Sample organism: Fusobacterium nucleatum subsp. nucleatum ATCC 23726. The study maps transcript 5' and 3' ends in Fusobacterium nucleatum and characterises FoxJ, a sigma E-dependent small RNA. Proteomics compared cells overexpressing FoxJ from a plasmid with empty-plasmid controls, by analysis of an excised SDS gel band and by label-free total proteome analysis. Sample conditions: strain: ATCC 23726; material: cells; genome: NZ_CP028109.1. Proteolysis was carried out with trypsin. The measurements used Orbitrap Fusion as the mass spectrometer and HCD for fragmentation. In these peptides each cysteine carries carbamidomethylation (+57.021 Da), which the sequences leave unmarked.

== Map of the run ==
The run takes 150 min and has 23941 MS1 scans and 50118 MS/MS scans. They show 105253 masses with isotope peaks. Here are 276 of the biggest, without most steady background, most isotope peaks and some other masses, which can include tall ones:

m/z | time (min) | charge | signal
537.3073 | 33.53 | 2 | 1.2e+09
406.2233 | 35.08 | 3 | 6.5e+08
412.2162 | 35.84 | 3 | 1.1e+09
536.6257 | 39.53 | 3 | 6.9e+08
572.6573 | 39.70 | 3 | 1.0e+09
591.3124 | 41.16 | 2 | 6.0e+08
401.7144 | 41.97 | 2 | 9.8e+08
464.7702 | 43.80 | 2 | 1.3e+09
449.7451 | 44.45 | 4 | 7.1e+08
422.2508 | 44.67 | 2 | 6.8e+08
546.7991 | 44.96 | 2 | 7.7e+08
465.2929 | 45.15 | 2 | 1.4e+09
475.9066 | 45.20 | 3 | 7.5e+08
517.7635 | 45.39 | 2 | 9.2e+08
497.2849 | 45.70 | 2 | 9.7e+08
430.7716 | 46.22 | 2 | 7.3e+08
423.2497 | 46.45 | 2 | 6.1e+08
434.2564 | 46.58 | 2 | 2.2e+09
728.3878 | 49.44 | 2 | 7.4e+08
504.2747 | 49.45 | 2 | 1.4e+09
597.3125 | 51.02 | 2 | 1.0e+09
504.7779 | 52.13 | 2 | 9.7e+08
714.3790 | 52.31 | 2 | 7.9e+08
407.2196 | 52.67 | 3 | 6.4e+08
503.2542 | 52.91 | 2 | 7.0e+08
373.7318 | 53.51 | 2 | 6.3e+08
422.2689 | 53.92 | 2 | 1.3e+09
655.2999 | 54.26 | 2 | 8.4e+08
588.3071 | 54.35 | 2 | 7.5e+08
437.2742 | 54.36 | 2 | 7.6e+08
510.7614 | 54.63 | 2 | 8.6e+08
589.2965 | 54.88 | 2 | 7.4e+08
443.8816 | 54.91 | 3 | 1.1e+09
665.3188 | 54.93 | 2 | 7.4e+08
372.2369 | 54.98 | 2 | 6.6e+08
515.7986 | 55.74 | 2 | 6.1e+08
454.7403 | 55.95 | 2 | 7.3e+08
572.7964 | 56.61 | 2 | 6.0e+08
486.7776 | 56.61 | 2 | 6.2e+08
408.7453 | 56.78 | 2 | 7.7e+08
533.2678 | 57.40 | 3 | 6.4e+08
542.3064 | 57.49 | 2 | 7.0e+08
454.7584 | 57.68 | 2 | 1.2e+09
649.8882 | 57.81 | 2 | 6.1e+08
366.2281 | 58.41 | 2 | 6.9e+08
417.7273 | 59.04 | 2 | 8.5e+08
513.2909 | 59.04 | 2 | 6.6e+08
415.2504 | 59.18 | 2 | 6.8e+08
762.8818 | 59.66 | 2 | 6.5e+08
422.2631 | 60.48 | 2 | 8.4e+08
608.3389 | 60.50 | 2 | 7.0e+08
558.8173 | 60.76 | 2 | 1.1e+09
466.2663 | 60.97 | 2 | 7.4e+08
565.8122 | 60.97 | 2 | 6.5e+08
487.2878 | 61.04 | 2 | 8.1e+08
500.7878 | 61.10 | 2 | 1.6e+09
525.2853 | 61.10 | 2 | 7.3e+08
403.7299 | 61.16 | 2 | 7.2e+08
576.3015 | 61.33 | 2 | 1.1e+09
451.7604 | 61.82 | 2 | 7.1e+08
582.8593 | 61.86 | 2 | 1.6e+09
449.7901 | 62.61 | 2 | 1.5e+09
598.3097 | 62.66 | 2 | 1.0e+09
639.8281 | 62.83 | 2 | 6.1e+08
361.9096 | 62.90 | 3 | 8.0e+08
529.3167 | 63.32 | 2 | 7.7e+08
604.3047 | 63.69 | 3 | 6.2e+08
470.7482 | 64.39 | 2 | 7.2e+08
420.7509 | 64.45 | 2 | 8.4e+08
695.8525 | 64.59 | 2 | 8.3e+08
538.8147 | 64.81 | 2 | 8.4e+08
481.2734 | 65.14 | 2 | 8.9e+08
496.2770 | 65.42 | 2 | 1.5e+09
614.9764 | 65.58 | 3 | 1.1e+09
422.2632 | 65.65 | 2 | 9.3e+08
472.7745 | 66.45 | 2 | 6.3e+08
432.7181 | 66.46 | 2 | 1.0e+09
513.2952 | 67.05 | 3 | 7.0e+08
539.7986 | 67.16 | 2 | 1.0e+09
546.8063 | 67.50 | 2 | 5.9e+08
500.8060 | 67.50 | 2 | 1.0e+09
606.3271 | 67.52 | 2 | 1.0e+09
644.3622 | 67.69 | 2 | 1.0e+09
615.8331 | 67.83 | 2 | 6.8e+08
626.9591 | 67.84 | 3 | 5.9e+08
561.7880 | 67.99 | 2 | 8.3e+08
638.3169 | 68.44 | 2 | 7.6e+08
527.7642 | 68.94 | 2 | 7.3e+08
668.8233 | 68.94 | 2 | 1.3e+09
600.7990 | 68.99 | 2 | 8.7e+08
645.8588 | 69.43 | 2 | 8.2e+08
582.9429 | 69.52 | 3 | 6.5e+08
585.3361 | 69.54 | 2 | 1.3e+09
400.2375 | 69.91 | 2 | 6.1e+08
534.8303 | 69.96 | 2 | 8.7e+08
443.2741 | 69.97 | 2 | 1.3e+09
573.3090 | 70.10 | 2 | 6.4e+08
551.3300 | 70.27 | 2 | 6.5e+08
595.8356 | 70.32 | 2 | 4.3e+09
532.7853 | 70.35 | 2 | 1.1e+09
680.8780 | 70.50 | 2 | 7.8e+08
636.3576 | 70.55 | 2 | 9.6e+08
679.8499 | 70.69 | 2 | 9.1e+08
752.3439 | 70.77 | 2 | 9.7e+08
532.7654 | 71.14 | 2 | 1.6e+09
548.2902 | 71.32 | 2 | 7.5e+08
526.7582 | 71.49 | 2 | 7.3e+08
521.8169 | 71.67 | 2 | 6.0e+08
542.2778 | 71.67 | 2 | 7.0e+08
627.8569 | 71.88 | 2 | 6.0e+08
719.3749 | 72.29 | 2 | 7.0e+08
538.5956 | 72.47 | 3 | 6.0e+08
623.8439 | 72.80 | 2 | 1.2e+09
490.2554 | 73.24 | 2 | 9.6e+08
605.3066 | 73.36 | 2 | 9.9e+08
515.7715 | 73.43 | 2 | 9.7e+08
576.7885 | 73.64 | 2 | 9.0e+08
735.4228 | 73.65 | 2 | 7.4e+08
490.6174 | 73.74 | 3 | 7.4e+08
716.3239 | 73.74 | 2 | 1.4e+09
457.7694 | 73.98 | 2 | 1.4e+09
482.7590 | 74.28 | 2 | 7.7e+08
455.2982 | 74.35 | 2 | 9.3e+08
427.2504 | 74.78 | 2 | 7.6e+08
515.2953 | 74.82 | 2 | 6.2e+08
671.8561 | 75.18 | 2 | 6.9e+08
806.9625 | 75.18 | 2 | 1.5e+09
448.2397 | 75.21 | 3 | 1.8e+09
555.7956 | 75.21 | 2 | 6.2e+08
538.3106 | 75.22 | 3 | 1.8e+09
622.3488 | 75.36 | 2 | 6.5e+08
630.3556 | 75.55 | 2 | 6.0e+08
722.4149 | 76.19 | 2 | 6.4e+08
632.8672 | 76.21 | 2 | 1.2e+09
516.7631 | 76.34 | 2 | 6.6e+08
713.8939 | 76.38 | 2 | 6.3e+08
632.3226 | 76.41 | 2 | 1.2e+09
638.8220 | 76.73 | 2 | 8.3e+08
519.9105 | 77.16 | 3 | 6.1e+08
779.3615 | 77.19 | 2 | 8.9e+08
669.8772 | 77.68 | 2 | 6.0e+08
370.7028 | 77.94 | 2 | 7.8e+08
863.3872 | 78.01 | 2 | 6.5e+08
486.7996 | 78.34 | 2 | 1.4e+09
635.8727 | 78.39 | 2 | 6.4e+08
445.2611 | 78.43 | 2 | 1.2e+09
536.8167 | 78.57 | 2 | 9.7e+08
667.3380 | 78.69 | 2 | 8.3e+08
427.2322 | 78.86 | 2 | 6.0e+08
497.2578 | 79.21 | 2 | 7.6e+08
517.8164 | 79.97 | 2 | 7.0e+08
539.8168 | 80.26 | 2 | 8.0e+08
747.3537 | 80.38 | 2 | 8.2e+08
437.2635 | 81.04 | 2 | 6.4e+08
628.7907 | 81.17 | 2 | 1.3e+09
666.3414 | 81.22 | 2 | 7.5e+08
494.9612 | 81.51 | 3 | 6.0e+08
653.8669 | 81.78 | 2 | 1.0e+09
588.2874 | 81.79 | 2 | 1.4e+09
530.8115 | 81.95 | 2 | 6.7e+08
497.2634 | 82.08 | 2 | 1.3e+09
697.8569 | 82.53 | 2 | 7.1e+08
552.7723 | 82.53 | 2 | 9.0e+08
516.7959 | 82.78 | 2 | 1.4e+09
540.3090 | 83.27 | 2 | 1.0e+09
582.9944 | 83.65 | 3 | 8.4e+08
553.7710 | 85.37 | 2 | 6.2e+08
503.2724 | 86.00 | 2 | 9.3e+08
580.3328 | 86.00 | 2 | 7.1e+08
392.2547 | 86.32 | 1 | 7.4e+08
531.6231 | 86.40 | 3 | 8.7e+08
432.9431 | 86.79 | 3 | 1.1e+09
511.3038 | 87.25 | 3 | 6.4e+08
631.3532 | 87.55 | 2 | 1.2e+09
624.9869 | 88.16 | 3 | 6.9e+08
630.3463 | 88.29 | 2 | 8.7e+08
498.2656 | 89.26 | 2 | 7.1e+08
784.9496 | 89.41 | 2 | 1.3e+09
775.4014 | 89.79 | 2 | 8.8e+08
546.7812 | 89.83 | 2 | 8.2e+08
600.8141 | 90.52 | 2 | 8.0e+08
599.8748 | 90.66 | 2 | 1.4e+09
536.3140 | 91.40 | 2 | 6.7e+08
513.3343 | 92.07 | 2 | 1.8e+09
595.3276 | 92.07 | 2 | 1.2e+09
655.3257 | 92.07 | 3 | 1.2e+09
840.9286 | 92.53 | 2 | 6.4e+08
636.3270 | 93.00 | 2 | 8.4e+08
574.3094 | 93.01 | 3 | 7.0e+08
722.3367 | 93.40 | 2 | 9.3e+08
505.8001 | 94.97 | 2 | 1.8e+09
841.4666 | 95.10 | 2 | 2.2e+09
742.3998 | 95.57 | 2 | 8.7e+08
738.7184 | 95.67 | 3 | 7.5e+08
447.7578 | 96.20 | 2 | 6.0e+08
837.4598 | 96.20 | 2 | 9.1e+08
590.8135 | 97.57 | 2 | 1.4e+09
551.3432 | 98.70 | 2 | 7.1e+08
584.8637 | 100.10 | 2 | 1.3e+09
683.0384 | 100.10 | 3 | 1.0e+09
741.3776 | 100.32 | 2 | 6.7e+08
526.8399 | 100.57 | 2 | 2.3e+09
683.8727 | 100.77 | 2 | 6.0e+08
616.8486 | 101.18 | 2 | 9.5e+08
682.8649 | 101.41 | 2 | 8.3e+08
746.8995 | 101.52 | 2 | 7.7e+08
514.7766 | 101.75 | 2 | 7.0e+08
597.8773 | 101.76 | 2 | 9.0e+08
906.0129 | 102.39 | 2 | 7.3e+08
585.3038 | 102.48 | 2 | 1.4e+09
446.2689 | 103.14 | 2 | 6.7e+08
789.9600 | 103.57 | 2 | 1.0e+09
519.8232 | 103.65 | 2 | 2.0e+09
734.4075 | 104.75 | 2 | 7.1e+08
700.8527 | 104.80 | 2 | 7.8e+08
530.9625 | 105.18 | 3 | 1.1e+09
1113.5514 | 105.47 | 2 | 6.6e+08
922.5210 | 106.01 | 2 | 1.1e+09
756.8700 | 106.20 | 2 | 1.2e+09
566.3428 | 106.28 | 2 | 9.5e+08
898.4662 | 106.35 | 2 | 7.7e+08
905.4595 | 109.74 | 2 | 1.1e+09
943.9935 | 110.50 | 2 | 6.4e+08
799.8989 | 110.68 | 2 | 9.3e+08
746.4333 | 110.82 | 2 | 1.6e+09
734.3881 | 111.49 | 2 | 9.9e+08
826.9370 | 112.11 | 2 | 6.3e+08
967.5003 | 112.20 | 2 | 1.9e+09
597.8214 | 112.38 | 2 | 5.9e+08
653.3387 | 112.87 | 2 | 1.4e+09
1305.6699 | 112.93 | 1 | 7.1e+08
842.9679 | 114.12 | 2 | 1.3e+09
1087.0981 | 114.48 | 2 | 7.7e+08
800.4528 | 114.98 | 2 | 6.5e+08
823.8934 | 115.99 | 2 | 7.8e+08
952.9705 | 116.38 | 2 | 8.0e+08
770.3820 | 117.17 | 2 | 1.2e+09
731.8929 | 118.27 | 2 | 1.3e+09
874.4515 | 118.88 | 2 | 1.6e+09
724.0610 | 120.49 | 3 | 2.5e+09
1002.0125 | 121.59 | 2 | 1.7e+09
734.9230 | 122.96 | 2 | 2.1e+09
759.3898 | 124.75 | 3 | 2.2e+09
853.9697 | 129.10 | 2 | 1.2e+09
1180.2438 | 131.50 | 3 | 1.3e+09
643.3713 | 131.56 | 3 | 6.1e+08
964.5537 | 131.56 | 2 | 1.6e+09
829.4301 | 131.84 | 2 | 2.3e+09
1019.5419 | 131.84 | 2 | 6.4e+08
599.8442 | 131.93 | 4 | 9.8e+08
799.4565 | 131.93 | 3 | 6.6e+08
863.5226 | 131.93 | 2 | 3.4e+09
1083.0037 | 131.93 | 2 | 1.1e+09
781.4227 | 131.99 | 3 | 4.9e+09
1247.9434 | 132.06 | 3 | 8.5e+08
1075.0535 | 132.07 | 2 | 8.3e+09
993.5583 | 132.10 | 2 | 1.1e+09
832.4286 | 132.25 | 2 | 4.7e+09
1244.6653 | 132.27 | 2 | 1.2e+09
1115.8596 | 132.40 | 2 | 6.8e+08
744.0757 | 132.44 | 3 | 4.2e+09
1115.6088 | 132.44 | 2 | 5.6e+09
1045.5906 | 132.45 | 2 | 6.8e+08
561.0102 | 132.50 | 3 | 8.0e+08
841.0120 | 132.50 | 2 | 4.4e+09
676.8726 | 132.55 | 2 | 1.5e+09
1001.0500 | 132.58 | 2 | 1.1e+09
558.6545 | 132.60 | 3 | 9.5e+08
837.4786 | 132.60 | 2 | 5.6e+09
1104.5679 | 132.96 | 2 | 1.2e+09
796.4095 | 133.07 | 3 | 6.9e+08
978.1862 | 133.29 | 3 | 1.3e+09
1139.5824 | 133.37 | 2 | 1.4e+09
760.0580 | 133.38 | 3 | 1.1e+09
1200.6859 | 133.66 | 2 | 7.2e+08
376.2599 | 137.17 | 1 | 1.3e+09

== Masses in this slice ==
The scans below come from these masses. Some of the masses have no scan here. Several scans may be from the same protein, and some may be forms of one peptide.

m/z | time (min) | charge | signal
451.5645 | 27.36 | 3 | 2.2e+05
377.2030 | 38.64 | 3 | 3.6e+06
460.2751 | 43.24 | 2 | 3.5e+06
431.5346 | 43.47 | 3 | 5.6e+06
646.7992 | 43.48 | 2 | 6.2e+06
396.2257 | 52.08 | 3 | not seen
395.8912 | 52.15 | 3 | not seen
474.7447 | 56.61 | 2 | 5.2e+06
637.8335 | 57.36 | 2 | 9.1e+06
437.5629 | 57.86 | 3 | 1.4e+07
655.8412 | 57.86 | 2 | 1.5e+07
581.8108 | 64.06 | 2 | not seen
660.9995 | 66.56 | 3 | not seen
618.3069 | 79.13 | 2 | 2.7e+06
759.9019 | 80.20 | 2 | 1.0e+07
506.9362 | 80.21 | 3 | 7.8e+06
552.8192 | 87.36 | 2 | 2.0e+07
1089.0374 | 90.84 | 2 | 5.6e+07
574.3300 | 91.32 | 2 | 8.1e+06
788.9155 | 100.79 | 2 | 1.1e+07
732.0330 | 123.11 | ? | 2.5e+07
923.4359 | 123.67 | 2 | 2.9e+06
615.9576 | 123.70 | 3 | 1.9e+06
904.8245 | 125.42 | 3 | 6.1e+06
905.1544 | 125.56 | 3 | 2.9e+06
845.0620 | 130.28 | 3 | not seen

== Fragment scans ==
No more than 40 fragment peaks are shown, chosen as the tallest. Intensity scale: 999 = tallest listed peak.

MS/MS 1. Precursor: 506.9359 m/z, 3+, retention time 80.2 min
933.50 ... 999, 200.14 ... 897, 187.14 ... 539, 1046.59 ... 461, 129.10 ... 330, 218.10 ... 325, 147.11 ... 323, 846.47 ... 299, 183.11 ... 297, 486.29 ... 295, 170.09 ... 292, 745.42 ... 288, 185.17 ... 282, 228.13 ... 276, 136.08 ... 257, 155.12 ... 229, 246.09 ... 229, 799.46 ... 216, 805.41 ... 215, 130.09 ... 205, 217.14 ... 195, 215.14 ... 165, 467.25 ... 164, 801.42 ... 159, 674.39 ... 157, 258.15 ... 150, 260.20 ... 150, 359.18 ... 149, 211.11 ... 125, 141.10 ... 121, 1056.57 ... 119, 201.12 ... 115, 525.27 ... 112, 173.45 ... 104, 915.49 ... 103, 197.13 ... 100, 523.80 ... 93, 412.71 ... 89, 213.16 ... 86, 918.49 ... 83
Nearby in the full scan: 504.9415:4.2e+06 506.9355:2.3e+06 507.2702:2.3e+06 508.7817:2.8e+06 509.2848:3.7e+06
Sequences that fit:
* NLNMLSTALREEK (prob. 99%)
From: Endonuclease MutS2 (mutS2, Q8RIK8)
Assigned peaks: 129.10: y(1)-H2O, 130.09: y(1)-NH3, 147.11: y(1), 183.11: int. LS-H2O, 200.14: a(2), 201.12: int. LS, 211.11: b(2)-NH3, 218.10: int. NM-CO, 228.13: b(2), 246.09: int. NM, 258.15: y(2)-H2O, 359.18: int. LNM, 467.25: y(8) 2+, 523.80: y(9) 2+, 674.39: y(5), 745.42: y(6), 846.47: y(7), 915.49: y(8)-H2O, 933.50: y(8), 1046.59: y(9)

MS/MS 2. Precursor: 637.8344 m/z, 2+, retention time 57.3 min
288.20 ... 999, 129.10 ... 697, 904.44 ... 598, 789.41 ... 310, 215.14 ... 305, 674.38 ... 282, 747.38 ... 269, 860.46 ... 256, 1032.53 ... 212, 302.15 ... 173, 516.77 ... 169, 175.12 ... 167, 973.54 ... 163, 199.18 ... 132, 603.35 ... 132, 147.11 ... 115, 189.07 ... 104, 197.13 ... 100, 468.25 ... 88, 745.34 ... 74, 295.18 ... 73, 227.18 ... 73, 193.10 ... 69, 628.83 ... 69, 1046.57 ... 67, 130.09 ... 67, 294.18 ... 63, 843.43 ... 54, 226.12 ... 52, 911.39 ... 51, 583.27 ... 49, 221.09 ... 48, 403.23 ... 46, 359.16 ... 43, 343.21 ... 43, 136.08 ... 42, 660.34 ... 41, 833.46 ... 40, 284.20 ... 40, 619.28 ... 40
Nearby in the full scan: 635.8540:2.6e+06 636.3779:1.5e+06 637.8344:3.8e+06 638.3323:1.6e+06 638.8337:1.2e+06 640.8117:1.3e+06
Sequences that fit:
* EIKDDASLDLR (prob. 99%)
From: Endonuclease MutS2 (mutS2, Q8RIK8)
Assigned peaks: 175.12: y(1), 215.14: a(2), 288.20: y(2), 359.16: int. KDD, 403.23: y(3), 468.25: b(4)-H2O, 516.77: y(9) 2+, 583.27: b(5)-H2O, 603.35: y(5), 628.83: precursor-H2O 2+, 674.38: y(6), 789.41: y(7), 904.44: y(8), 1032.53: y(9)
Probably co-isolated: MGILLSNNREK (2+, m/z 637.85): 147.11: y(1), 189.07: b(2), 302.15: b(3), 660.34: y(5), 747.38: y(6), 860.46: y(7), 973.54: y(8)

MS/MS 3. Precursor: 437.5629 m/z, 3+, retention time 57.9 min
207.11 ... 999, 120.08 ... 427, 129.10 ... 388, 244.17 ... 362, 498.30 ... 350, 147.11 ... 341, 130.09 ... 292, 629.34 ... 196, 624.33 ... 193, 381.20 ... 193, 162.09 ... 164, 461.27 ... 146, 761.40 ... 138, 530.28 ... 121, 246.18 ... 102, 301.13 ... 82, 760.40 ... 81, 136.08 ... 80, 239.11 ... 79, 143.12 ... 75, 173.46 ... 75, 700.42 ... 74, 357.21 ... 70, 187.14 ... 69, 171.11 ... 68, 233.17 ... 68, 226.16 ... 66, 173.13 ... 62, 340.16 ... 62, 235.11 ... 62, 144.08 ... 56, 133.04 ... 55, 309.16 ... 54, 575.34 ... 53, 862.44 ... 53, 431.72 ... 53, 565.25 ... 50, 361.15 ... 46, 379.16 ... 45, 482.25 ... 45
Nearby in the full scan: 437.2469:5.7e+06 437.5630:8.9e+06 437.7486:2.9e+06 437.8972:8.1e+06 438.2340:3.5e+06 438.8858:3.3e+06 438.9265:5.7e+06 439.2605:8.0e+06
Sequences that fit:
* SFITTHYSQVK (prob. 99%)
From: Endonuclease MutS2 (mutS2, Q8RIK8)
Assigned peaks: 120.08: Imm-F, 129.10: y(1)-H2O, 130.09: y(1)-NH3, 136.08: Imm-Y, 147.11: y(1), 207.11: a(2), 235.11: b(2), 239.11: int. TH, 246.18: y(2), 301.13: int. HY, 340.16: int. TTH, 357.21: y(3)-NH3, 361.15: int. YSQ-H2O, 379.16: int. YSQ, 381.20: y(6) 2+, 431.72: y(7) 2+, 461.27: y(4), 482.25: y(8) 2+, 530.28: y(9)-NH3 2+, 624.33: y(5), 761.40: y(6), 862.44: y(7)

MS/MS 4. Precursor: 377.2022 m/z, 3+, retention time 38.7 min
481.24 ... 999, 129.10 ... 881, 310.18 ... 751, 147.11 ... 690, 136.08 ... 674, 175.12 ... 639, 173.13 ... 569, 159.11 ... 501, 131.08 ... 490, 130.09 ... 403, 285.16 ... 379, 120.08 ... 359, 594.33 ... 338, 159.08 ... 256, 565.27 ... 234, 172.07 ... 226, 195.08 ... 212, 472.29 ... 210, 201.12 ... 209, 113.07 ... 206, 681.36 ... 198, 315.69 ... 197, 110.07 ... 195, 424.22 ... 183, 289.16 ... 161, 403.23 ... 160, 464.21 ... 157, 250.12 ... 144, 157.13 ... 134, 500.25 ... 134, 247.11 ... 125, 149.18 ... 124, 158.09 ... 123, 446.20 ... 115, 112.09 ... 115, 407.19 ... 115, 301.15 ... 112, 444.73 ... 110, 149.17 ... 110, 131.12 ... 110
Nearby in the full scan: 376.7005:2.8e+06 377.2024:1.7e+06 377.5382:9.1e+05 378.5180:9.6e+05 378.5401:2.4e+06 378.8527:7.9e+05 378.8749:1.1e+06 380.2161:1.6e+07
Sequences that fit:
* LQEEARLDR (prob. 30%)
* LQEEARIDR (prob. 30%)
Mass alone cannot separate the I and L versions.
From: Endonuclease MutS2 (mutS2, Q8RIK8), if the peptide is right
Assigned peaks (top candidate): 112.09: Imm-R-NH3, 158.09: y(1)-NH3, 175.12: y(1), 315.69: y(5) 2+, 403.23: y(3), 444.73: y(7) 2+, 500.25: y(8)-NH3 2+
Probably co-isolated: ASLGNYK (2+, m/z 376.70): 147.11: y(1), 159.08: b(2), 310.18: y(2), 424.22: y(3), 481.24: y(4), 594.33: y(5), 681.36: y(6)

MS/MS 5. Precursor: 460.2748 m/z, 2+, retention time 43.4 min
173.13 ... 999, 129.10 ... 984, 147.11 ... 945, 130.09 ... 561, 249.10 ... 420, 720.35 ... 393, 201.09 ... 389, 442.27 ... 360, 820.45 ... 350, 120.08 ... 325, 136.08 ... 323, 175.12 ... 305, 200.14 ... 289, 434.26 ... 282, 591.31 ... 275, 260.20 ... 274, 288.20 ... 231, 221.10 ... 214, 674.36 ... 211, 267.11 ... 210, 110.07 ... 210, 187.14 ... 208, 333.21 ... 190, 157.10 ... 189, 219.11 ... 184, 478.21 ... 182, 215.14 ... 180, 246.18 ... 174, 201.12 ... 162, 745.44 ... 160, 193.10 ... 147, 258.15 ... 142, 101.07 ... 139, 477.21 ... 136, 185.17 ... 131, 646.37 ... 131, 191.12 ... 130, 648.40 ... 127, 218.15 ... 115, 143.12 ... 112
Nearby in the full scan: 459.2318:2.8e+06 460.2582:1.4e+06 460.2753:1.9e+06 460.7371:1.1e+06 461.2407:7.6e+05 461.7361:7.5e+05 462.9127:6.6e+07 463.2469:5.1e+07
Sequences that fit:
* VGDRVFVK (prob. 25%)
From: Endonuclease MutS2 (mutS2, Q8RIK8), if the peptide is right
Assigned peaks: 120.08: Imm-F, 129.10: a(2), 130.09: y(1)-NH3, 147.11: y(1), 157.10: b(2), 246.18: y(2), 646.37: a(6), 674.36: b(6), 745.44: y(6)-H2O

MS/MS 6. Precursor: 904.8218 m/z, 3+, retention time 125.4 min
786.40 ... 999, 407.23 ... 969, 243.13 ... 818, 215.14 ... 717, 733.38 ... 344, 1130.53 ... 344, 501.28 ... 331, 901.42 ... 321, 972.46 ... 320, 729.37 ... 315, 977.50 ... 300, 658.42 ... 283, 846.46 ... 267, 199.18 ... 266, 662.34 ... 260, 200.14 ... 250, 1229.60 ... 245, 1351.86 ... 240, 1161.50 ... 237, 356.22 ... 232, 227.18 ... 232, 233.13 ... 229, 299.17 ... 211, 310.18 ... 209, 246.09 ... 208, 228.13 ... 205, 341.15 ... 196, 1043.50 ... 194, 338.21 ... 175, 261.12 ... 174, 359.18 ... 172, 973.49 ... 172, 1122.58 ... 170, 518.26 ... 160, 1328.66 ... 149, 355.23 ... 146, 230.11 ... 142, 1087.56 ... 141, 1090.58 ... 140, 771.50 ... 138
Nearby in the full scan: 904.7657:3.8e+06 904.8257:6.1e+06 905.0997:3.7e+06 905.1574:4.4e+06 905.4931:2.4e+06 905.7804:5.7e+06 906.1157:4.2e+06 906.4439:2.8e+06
Sequences that fit:
* ELILANIVIDDNREVIENLEPYK (prob. 90%)
From: a variant or close relative of Endonuclease MutS2 (mutS2, Q8RIK8)
Assigned peaks: 215.14: a(2), 243.13: b(2), 299.17: int. LAN, 310.18: y(2), 338.21: b(3)-H2O, 356.22: b(3), 407.23: y(3), 518.26: y(4)-H2O, 1087.56: y(9)-NH3, 1122.58: y(19) 2+

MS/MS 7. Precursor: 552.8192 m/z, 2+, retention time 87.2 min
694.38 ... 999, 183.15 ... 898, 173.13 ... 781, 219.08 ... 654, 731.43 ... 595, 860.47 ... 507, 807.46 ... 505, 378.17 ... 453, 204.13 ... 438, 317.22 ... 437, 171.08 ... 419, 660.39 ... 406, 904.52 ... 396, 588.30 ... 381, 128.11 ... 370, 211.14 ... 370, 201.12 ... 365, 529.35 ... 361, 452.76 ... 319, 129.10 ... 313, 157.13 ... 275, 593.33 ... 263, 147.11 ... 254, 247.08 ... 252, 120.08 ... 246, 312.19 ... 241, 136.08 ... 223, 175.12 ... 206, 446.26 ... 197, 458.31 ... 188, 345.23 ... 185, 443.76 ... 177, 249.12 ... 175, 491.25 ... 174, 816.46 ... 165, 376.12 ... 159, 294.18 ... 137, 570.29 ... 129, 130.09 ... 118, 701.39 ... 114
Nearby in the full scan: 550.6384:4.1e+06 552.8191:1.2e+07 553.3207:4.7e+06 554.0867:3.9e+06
Sequences that fit:
* VTPLTFEIGK (prob. 99%)
From: Endonuclease MutS2 (mutS2, Q8RIK8)
Assigned peaks: 120.08: Imm-F, 129.10: y(1)-H2O, 130.09: y(1)-NH3, 147.11: y(1), 173.13: a(2), 201.12: b(2), 204.13: y(2), 294.18: int. TPL-H2O, 312.19: int. TPL, 317.22: y(3), 378.17: int. TFE, 443.76: y(8)-H2O 2+, 446.26: y(4), 452.76: y(8) 2+, 491.25: int. LTFE, 588.30: int. PLTFE, 593.33: y(5), 694.38: y(6), 701.39: int. PLTFEI, 807.46: y(7), 904.52: y(8)

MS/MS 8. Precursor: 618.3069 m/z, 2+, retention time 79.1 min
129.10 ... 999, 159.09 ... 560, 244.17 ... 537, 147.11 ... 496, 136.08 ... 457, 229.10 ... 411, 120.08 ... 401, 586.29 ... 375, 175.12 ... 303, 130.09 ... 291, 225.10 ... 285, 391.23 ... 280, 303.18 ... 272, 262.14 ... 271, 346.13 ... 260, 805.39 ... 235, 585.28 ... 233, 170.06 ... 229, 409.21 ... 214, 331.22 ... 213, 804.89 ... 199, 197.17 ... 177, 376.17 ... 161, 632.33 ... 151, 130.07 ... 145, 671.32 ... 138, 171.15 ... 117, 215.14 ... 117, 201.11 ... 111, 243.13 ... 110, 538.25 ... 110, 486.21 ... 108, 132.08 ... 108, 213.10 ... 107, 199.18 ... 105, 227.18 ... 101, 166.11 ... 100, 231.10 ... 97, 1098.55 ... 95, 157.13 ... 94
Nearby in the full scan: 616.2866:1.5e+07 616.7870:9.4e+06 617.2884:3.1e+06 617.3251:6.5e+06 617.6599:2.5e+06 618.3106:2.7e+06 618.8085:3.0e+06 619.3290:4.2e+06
Sequences that fit:
* HSFNVLEFDK (prob. 99%)
From: Endonuclease MutS2 (mutS2, Q8RIK8)
Assigned peaks: 120.08: Imm-F, 129.10: y(1)-H2O, 130.09: y(1)-NH3, 147.11: y(1), 225.10: b(2), 262.14: y(2), 409.21: y(3), 486.21: b(4), 538.25: y(4), 585.28: b(5), 1098.55: y(9)

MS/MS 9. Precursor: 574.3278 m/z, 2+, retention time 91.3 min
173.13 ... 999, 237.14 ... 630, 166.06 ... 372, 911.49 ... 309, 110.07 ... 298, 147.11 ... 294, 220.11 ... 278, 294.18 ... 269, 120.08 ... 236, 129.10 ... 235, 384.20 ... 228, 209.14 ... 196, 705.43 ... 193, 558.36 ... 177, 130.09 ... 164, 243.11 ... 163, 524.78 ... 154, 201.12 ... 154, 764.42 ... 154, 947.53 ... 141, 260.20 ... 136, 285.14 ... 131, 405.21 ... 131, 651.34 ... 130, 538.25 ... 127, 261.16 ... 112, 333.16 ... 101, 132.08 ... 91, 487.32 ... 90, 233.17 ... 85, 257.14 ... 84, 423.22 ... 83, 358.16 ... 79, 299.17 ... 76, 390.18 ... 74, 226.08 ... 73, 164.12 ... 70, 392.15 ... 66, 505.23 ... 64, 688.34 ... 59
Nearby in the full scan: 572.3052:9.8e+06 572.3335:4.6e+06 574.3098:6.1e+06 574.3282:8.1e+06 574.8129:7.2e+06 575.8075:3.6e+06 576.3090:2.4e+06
Sequences that fit:
* SINQFANILK (prob. 99%)
From: Endonuclease MutS2 (mutS2, Q8RIK8)
Assigned peaks: 120.08: Imm-F, 129.10: y(1)-H2O, 130.09: y(1)-NH3, 147.11: y(1), 173.13: a(2), 201.12: b(2), 260.20: y(2), 299.17: int. ANI, 333.16: int. FAN, 390.18: int. NQF, 487.32: y(4), 558.36: y(5), 705.43: y(6), 947.53: y(8)
Probably co-isolated: VHFLLDEFK (2+, m/z 574.31): 237.14: b(2), 294.18: y(2), 384.20: b(3), 423.22: y(3), 538.25: y(4), 651.34: y(5), 764.42: y(6), 911.49: y(7)

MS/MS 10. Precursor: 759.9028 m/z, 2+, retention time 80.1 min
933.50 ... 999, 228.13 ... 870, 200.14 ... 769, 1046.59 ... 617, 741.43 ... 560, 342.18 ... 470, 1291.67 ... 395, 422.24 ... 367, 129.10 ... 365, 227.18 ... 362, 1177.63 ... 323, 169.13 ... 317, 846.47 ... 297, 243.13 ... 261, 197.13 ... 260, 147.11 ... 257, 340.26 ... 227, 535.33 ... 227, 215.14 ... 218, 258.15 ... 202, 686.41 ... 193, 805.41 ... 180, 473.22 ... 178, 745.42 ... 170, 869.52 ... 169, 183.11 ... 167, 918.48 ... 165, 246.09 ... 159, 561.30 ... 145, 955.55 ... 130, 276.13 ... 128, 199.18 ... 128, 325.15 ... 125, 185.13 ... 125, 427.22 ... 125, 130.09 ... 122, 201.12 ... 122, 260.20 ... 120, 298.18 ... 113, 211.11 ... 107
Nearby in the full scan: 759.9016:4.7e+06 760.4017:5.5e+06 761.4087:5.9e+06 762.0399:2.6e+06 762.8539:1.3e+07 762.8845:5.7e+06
Same neutral mass as scan 1, at another charge and at about the same time. Recurring here: scan 1's b(2), y(1), y(6), y(7), y(8) and y(9).
Sequences that fit:
* NLNMLSTALREEK (prob. 99%)
From: Endonuclease MutS2 (mutS2, Q8RIK8)
Assigned peaks: 129.10: y(1)-H2O, 130.09: y(1)-NH3, 147.11: y(1), 183.11: int. LS-H2O, 185.13: int. AL, 200.14: a(2), 201.12: int. LS, 211.11: b(2)-NH3, 228.13: b(2), 246.09: int. NM, 258.15: y(2)-H2O, 325.15: b(3)-NH3, 342.18: b(3), 473.22: b(4), 561.30: y(4), 745.42: y(6), 846.47: y(7), 933.50: y(8), 1046.59: y(9), 1177.63: y(10), 1291.67: y(11)

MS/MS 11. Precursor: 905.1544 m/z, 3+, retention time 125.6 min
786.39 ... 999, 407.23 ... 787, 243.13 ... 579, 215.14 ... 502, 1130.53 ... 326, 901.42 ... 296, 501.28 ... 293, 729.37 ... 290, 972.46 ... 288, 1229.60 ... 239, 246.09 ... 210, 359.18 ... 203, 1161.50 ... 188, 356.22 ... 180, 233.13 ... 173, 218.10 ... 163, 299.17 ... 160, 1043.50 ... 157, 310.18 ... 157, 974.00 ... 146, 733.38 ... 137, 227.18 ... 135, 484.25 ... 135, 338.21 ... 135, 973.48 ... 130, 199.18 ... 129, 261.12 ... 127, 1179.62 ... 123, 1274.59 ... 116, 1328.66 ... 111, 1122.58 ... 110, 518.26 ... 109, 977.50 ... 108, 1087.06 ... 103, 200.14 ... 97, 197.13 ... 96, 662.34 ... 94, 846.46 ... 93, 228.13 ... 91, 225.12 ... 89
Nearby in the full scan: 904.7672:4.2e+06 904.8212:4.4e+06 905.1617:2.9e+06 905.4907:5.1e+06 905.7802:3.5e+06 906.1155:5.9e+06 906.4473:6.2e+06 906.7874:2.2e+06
Sequences that fit:
* ELILANIVIDDNREVIENLEPYK isolated at M+1 (prob. 90%)
From: a variant or close relative of Endonuclease MutS2 (mutS2, Q8RIK8)
Assigned peaks: 215.14: a(2), 225.12: b(2)-H2O, 243.13: b(2), 299.17: int. LAN, 310.18: y(2), 338.21: b(3)-H2O, 356.22: b(3), 407.23: y(3), 518.26: y(4)-H2O, 1087.06: y(18) 2+, 1122.58: y(19) 2+

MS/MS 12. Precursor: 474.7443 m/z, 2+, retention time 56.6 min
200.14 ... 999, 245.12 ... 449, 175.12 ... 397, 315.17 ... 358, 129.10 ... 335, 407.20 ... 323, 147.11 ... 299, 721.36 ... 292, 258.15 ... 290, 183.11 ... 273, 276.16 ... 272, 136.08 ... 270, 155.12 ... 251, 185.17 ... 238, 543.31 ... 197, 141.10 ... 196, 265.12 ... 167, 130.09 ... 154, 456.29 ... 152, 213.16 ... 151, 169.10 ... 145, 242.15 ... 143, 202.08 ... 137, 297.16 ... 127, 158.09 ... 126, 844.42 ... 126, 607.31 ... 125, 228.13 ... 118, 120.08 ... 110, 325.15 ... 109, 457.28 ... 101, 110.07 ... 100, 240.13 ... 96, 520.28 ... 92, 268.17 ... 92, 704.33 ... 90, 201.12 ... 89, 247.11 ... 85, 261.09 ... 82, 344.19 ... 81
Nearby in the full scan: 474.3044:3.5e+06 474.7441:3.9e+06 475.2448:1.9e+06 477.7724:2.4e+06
Sequences that fit:
* NINSLMEK (prob. 99%)
From: Endonuclease MutS2 (mutS2, Q8RIK8)
Assigned peaks: 129.10: y(1)-H2O, 130.09: y(1)-NH3, 147.11: y(1), 200.14: a(2), 228.13: b(2), 258.15: y(2)-H2O, 276.16: y(2), 297.16: int. INS-H2O, 315.17: int. INS, 325.15: b(3)-NH3, 407.20: y(3), 520.28: y(4), 607.31: y(5), 704.33: y(6)-NH3, 721.36: y(6)

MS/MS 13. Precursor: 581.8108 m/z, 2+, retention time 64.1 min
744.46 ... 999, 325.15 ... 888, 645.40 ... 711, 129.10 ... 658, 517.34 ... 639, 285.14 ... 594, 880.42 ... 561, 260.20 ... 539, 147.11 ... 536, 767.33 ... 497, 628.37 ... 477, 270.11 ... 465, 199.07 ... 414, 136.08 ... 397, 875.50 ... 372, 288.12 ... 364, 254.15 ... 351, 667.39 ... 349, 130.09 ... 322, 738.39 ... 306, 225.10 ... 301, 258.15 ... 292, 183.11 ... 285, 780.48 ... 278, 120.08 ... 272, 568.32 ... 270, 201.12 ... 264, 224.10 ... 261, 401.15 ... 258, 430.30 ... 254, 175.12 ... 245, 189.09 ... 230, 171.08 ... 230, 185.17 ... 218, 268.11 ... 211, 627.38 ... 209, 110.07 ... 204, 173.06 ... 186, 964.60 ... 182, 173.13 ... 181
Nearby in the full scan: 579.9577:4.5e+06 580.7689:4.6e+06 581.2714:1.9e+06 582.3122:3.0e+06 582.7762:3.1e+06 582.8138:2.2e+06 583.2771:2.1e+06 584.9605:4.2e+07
Sequences that fit:
* ESAMVQSGILK (prob. 99%)
From: Endonuclease MutS2 (mutS2, Q8RIK8)
Assigned peaks: 129.10: y(1)-H2O, 130.09: y(1)-NH3, 147.11: y(1), 189.09: a(2), 199.07: b(2)-H2O, 258.15: int. SGI, 260.20: y(2), 270.11: b(3)-H2O, 288.12: b(3), 401.15: b(4)-H2O, 430.30: y(4), 517.34: y(5), 627.38: y(6)-H2O, 628.37: y(6)-NH3, 645.40: y(6), 744.46: y(7), 875.50: y(8)

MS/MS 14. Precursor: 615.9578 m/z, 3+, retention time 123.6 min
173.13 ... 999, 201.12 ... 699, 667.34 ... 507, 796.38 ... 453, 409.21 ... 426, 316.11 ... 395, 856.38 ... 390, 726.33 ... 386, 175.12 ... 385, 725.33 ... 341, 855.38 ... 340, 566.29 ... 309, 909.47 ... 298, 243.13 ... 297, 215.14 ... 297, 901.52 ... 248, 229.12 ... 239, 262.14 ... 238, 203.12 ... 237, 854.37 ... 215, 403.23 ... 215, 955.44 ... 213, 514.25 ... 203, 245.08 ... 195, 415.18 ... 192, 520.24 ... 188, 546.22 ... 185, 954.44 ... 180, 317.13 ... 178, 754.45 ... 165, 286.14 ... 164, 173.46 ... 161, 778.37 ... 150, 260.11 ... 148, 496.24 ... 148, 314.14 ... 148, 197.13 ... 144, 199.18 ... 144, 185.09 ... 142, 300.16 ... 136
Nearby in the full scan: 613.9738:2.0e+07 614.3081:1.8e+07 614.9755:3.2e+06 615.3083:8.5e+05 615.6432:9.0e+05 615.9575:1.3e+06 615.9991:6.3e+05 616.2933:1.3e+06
Sequences that fit:
* MVDEAVYELETYLDR (prob. 99%)
From: Endonuclease MutS2 (mutS2, Q8RIK8)
Assigned peaks: 175.12: y(1), 203.12: a(2), 300.16: int. EAV, 316.11: int. DEA, 403.23: y(3), 415.18: int. VDEA, 546.22: b(5), 566.29: y(4), 667.34: y(5), 778.37: y(6)-H2O, 796.38: y(6), 909.47: y(7)

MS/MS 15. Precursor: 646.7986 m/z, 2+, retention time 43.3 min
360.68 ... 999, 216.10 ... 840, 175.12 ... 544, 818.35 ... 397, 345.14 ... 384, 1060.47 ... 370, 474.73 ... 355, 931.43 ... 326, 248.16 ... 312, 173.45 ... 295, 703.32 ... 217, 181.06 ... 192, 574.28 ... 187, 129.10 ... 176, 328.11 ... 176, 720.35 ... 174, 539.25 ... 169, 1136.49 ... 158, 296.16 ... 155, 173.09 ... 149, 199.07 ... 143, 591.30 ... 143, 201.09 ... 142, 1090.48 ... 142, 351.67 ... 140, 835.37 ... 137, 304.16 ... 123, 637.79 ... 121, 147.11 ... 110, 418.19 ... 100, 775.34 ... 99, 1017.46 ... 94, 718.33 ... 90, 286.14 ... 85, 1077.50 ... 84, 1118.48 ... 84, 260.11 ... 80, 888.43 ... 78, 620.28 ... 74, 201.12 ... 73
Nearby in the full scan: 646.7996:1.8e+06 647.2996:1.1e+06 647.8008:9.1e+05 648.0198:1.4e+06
Sequences that fit:
* SQELDEMRER (prob. 99%)
From: Endonuclease MutS2 (mutS2, Q8RIK8)
Assigned peaks: 175.12: y(1), 199.07: b(2)-NH3, 216.10: b(2), 304.16: y(2), 328.11: b(3)-NH3, 345.14: b(3), 351.67: y(5)-H2O 2+, 360.68: y(5) 2+, 418.19: y(6) 2+, 474.73: y(7) 2+, 539.25: y(8) 2+, 574.28: y(4)-NH3, 591.30: y(4), 637.79: precursor-H2O 2+, 703.32: y(5)-NH3, 720.35: y(5), 818.35: y(6)-NH3, 835.37: y(6), 931.43: y(7)-NH3, 1060.47: y(8)-NH3, 1077.50: y(8), 1090.48: a(9), 1118.48: b(9)

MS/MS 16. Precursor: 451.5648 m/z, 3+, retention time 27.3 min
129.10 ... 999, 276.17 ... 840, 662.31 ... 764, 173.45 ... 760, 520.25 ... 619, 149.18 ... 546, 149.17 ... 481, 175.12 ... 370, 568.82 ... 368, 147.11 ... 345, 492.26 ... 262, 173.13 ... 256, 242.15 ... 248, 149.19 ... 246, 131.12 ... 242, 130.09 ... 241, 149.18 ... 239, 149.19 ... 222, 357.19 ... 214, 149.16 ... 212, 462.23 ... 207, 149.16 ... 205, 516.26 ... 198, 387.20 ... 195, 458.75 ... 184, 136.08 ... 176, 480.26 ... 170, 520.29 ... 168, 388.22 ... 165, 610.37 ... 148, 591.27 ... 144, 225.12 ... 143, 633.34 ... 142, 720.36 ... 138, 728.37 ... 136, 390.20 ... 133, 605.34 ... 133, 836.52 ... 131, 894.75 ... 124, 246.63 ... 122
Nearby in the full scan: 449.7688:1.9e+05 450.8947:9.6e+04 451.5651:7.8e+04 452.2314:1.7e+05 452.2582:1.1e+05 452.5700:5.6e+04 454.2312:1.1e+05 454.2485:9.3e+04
Sequences that fit:
* AREYISEDNKK (prob. 90%)
From: Endonuclease MutS2 (mutS2, Q8RIK8)
Assigned peaks: 129.10: y(1)-H2O, 130.09: y(1)-NH3, 136.08: Imm-Y, 147.11: y(1), 357.19: b(3), 492.26: a(4), 520.25: b(4), 605.34: a(5), 633.34: b(5)

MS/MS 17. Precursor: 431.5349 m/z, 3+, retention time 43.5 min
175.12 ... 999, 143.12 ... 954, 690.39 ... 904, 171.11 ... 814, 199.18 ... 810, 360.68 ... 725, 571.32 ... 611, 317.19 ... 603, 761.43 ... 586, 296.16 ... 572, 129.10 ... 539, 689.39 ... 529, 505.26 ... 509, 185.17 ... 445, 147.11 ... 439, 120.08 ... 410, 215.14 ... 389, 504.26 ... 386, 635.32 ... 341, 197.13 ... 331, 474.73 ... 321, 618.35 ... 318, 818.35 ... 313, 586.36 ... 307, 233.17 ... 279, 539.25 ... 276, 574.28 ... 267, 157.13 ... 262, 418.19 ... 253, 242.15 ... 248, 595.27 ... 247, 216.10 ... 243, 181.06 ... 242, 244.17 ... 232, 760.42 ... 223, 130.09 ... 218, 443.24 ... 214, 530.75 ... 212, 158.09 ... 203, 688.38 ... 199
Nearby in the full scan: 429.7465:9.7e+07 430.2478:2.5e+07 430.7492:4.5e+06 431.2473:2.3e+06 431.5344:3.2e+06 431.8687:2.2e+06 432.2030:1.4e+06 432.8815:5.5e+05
The same neutral mass as scan 15, in a different charge state and at about the same time. The peaks in common include scan 15's b(2), y(1), y(5) 2+, y(6) 2+, y(7) 2+ and y(8) 2+.
Sequences that fit:
* SQELDEMRER (prob. 99%)
From: Endonuclease MutS2 (mutS2, Q8RIK8)
Assigned peaks: 158.09: y(1)-NH3, 175.12: y(1), 216.10: b(2), 296.16: y(4) 2+, 360.68: y(5) 2+, 418.19: y(6) 2+, 443.24: y(3)-NH3, 474.73: y(7) 2+, 539.25: y(8) 2+, 574.28: y(4)-NH3, 818.35: y(6)-NH3

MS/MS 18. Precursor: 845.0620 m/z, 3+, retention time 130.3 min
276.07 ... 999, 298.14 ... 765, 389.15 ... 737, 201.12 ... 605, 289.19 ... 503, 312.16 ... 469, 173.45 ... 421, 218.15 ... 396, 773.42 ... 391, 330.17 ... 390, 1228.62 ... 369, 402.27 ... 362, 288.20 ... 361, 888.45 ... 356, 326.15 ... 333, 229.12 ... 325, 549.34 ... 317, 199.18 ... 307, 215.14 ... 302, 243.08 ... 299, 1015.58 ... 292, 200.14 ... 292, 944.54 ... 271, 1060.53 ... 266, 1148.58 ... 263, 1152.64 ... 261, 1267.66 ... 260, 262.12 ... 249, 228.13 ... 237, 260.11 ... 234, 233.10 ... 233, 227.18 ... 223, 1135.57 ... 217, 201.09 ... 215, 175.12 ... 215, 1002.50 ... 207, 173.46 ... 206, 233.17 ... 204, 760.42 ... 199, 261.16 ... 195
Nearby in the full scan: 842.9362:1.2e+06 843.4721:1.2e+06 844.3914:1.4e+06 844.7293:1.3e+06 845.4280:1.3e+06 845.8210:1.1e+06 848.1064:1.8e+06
Sequences that fit: no confident match
Part of the spectrum fits: DCLVNIGGFLCM[Oxidation]NDEDLFLAAK (3+, m/z 844.39): 218.15: y(2), 276.07: b(2), 289.19: y(3), 389.15: b(3), 402.27: y(4), 549.34: y(5), 1135.57: y(10)

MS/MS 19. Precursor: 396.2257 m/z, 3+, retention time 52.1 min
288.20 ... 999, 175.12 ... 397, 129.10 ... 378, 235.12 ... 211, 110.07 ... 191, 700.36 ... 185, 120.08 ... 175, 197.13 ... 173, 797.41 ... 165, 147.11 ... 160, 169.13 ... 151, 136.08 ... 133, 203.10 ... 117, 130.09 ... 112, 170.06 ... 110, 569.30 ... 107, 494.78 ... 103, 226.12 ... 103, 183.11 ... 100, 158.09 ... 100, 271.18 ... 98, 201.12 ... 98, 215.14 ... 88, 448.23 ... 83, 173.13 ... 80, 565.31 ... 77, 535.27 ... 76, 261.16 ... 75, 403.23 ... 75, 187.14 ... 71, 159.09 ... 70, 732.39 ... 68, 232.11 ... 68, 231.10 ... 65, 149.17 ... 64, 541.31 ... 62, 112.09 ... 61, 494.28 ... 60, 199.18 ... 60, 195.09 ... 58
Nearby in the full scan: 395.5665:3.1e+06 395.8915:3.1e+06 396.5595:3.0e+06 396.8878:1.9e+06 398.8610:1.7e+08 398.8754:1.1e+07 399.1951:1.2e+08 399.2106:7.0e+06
Sequences that fit:
* TPVRSEIDLR isolated at M+1 (prob. 99%)
From: Endonuclease MutS2 (mutS2, Q8RIK8)
Assigned peaks: 112.09: Imm-R-NH3, 158.09: y(1)-NH3, 175.12: y(1), 271.18: y(2)-NH3, 288.20: y(2), 403.23: y(3), 494.28: y(8) 2+, 494.78: y(8) 2+ isotope, 541.31: b(5), 569.30: int. PVRSE, 732.39: y(6)

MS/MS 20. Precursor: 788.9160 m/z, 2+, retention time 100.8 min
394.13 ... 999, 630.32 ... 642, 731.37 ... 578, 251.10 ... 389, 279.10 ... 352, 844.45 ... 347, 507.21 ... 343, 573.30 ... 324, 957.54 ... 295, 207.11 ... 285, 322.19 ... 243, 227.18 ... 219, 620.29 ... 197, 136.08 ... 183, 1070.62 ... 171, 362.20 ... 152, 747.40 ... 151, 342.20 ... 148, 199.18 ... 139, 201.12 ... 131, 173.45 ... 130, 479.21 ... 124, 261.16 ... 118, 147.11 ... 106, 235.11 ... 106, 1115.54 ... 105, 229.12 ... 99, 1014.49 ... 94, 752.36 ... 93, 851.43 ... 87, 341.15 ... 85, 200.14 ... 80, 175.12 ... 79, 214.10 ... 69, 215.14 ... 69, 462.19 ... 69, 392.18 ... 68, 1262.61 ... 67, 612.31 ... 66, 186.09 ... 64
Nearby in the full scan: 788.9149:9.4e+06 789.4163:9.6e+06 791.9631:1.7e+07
Sequences that fit:
* DYDILLITGPNTGGK (prob. 99%)
From: Endonuclease MutS2 (mutS2, Q8RIK8)
Assigned peaks: 136.08: Imm-Y, 147.11: y(1), 199.18: int. IL-CO, 201.12: int. DI-CO, 215.14: int. IT, 227.18: int. IL, 229.12: int. DI, 251.10: a(2), 261.16: y(3), 279.10: b(2), 342.20: int. DIL, 362.20: y(4), 392.18: int. YDI, 394.13: b(3), 479.21: a(4), 507.21: b(4), 573.30: y(6), 612.31: y(7)-H2O, 620.29: b(5), 630.32: y(7), 731.37: y(8), 844.45: y(9), 957.54: y(10), 1070.62: y(11)

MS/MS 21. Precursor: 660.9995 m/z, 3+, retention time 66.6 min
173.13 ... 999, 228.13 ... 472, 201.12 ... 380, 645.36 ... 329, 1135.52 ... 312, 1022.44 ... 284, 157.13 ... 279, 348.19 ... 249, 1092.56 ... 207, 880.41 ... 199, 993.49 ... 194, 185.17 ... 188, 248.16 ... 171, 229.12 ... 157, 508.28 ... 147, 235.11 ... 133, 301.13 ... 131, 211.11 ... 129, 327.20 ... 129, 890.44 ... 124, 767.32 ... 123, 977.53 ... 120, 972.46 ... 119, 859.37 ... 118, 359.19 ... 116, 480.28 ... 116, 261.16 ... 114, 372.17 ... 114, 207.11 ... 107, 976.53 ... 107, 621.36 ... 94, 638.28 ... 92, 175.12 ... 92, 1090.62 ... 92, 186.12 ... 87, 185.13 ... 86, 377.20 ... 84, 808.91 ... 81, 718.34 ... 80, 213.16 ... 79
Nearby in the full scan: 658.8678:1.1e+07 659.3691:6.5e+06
Sequences that fit:
* SIYAVENRCEIPTVSNK isolated at M+1 (prob. 85%)
From: Endonuclease MutS2 (mutS2, Q8RIK8)
Assigned peaks: 173.13: a(2), 201.12: b(2), 261.16: y(2), 348.19: y(3), 645.36: y(6), 808.91: y(14) 2+, 890.44: y(15) 2+

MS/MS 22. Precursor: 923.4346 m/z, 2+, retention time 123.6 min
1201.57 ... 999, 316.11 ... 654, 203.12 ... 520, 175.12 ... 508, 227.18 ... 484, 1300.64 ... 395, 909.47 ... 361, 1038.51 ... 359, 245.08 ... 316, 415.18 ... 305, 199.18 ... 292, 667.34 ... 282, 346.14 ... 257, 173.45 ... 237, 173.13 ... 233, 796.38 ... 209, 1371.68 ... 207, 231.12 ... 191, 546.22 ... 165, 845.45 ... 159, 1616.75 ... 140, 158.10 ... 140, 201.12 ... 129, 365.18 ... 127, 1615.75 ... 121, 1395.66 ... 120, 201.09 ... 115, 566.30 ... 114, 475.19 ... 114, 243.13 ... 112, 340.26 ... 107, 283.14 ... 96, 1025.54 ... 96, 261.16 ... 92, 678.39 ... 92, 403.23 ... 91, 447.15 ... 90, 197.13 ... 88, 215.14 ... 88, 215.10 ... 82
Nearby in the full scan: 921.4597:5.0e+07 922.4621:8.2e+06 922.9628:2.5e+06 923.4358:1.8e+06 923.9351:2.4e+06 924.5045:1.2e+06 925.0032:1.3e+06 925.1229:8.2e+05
Same neutral mass as scan 14, at another charge and at about the same time. Shared peaks include scan 14's b(5), y(1), y(3), y(4), y(5), y(6) and y(7).
Sequences that fit:
* MVDEAVYELETYLDR (prob. 99%)
From: Endonuclease MutS2 (mutS2, Q8RIK8)
Assigned peaks: 175.12: y(1), 201.09: int. EA, 203.12: a(2), 215.10: int. VD, 215.14: int. EL-CO, 231.12: b(2), 243.13: int. EL, 245.08: int. DE, 316.11: int. DEA, 346.14: b(3), 403.23: y(3), 415.18: int. VDEA, 475.19: b(4), 546.22: b(5), 566.30: y(4), 667.34: y(5), 796.38: y(6), 909.47: y(7), 1038.51: y(8), 1201.57: y(9), 1300.64: y(10), 1371.68: y(11), 1615.75: y(13), 1616.75: y(13) isotope

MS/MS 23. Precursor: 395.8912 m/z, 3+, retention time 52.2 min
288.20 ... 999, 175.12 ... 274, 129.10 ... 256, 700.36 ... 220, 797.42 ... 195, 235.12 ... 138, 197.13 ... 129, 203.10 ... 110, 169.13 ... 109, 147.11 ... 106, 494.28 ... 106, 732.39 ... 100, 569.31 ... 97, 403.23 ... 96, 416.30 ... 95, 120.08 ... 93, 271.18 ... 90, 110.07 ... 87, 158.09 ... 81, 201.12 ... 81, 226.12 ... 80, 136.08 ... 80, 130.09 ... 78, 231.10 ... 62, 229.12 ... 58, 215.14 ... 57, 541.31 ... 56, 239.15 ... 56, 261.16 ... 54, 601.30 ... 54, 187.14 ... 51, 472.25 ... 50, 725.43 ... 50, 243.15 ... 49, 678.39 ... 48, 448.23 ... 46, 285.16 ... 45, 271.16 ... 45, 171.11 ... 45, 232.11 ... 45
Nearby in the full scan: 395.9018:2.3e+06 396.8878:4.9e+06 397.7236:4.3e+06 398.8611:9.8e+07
Sequences that fit:
* TPVRSEIDLR (prob. 99%)
From: Endonuclease MutS2 (mutS2, Q8RIK8)
Assigned peaks: 158.09: y(1)-NH3, 169.13: int. PV-CO, 171.11: a(2), 175.12: y(1), 197.13: int. PV, 201.12: int. ID-CO, 229.12: int. ID, 271.16: b(5) 2+, 271.18: y(2)-NH3, 288.20: y(2), 403.23: y(3), 472.25: int. VRSE, 494.28: y(8) 2+, 541.31: b(5), 569.31: int. PVRSE, 732.39: y(6)

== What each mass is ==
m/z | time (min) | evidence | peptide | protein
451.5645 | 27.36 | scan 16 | AREYISEDNKK | mutS2
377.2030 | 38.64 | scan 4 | LQEEARLDR (only a guess) | mutS2, if the peptide is right
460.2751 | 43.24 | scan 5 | VGDRVFVK (only a guess) | mutS2, if the peptide is right
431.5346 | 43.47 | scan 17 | SQELDEMRER | mutS2
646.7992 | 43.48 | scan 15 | SQELDEMRER | mutS2
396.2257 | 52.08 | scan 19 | TPVRSEIDLR isolated at M+1 | mutS2
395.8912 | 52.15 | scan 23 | TPVRSEIDLR | mutS2
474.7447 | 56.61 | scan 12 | NINSLMEK | mutS2
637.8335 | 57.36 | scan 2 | EIKDDASLDLR | mutS2
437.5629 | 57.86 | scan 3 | SFITTHYSQVK | mutS2
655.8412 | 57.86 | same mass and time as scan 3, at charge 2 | SFITTHYSQVK | mutS2
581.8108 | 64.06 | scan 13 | ESAMVQSGILK | mutS2
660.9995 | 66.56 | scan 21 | SIYAVENRCEIPTVSNK isolated at M+1 | mutS2
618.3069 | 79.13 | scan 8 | HSFNVLEFDK | mutS2
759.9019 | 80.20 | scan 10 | NLNMLSTALREEK | mutS2
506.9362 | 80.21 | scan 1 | NLNMLSTALREEK | mutS2
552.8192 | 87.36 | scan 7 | VTPLTFEIGK | mutS2
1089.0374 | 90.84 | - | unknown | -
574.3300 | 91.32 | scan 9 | SINQFANILK | mutS2
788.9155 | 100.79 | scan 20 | DYDILLITGPNTGGK | mutS2
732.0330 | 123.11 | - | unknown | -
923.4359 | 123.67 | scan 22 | MVDEAVYELETYLDR | mutS2
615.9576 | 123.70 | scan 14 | MVDEAVYELETYLDR | mutS2
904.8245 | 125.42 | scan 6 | ELILANIVIDDNREVIENLEPYK | a variant or close relative of mutS2
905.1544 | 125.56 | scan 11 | ELILANIVIDDNREVIENLEPYK isolated at M+1 | a variant or close relative of mutS2
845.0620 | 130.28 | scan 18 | unknown | -

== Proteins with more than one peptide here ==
- Scans 1, 2, 3, 6, 7, 8, 9, 10, 11, 12, 13, 14, 15, 16, 17, 19, 20, 21, 22 and 23: 15 peptides of Endonuclease MutS2 (mutS2, Q8RIK8) or of its close relatives. Scans 4 and 5 may belong here too.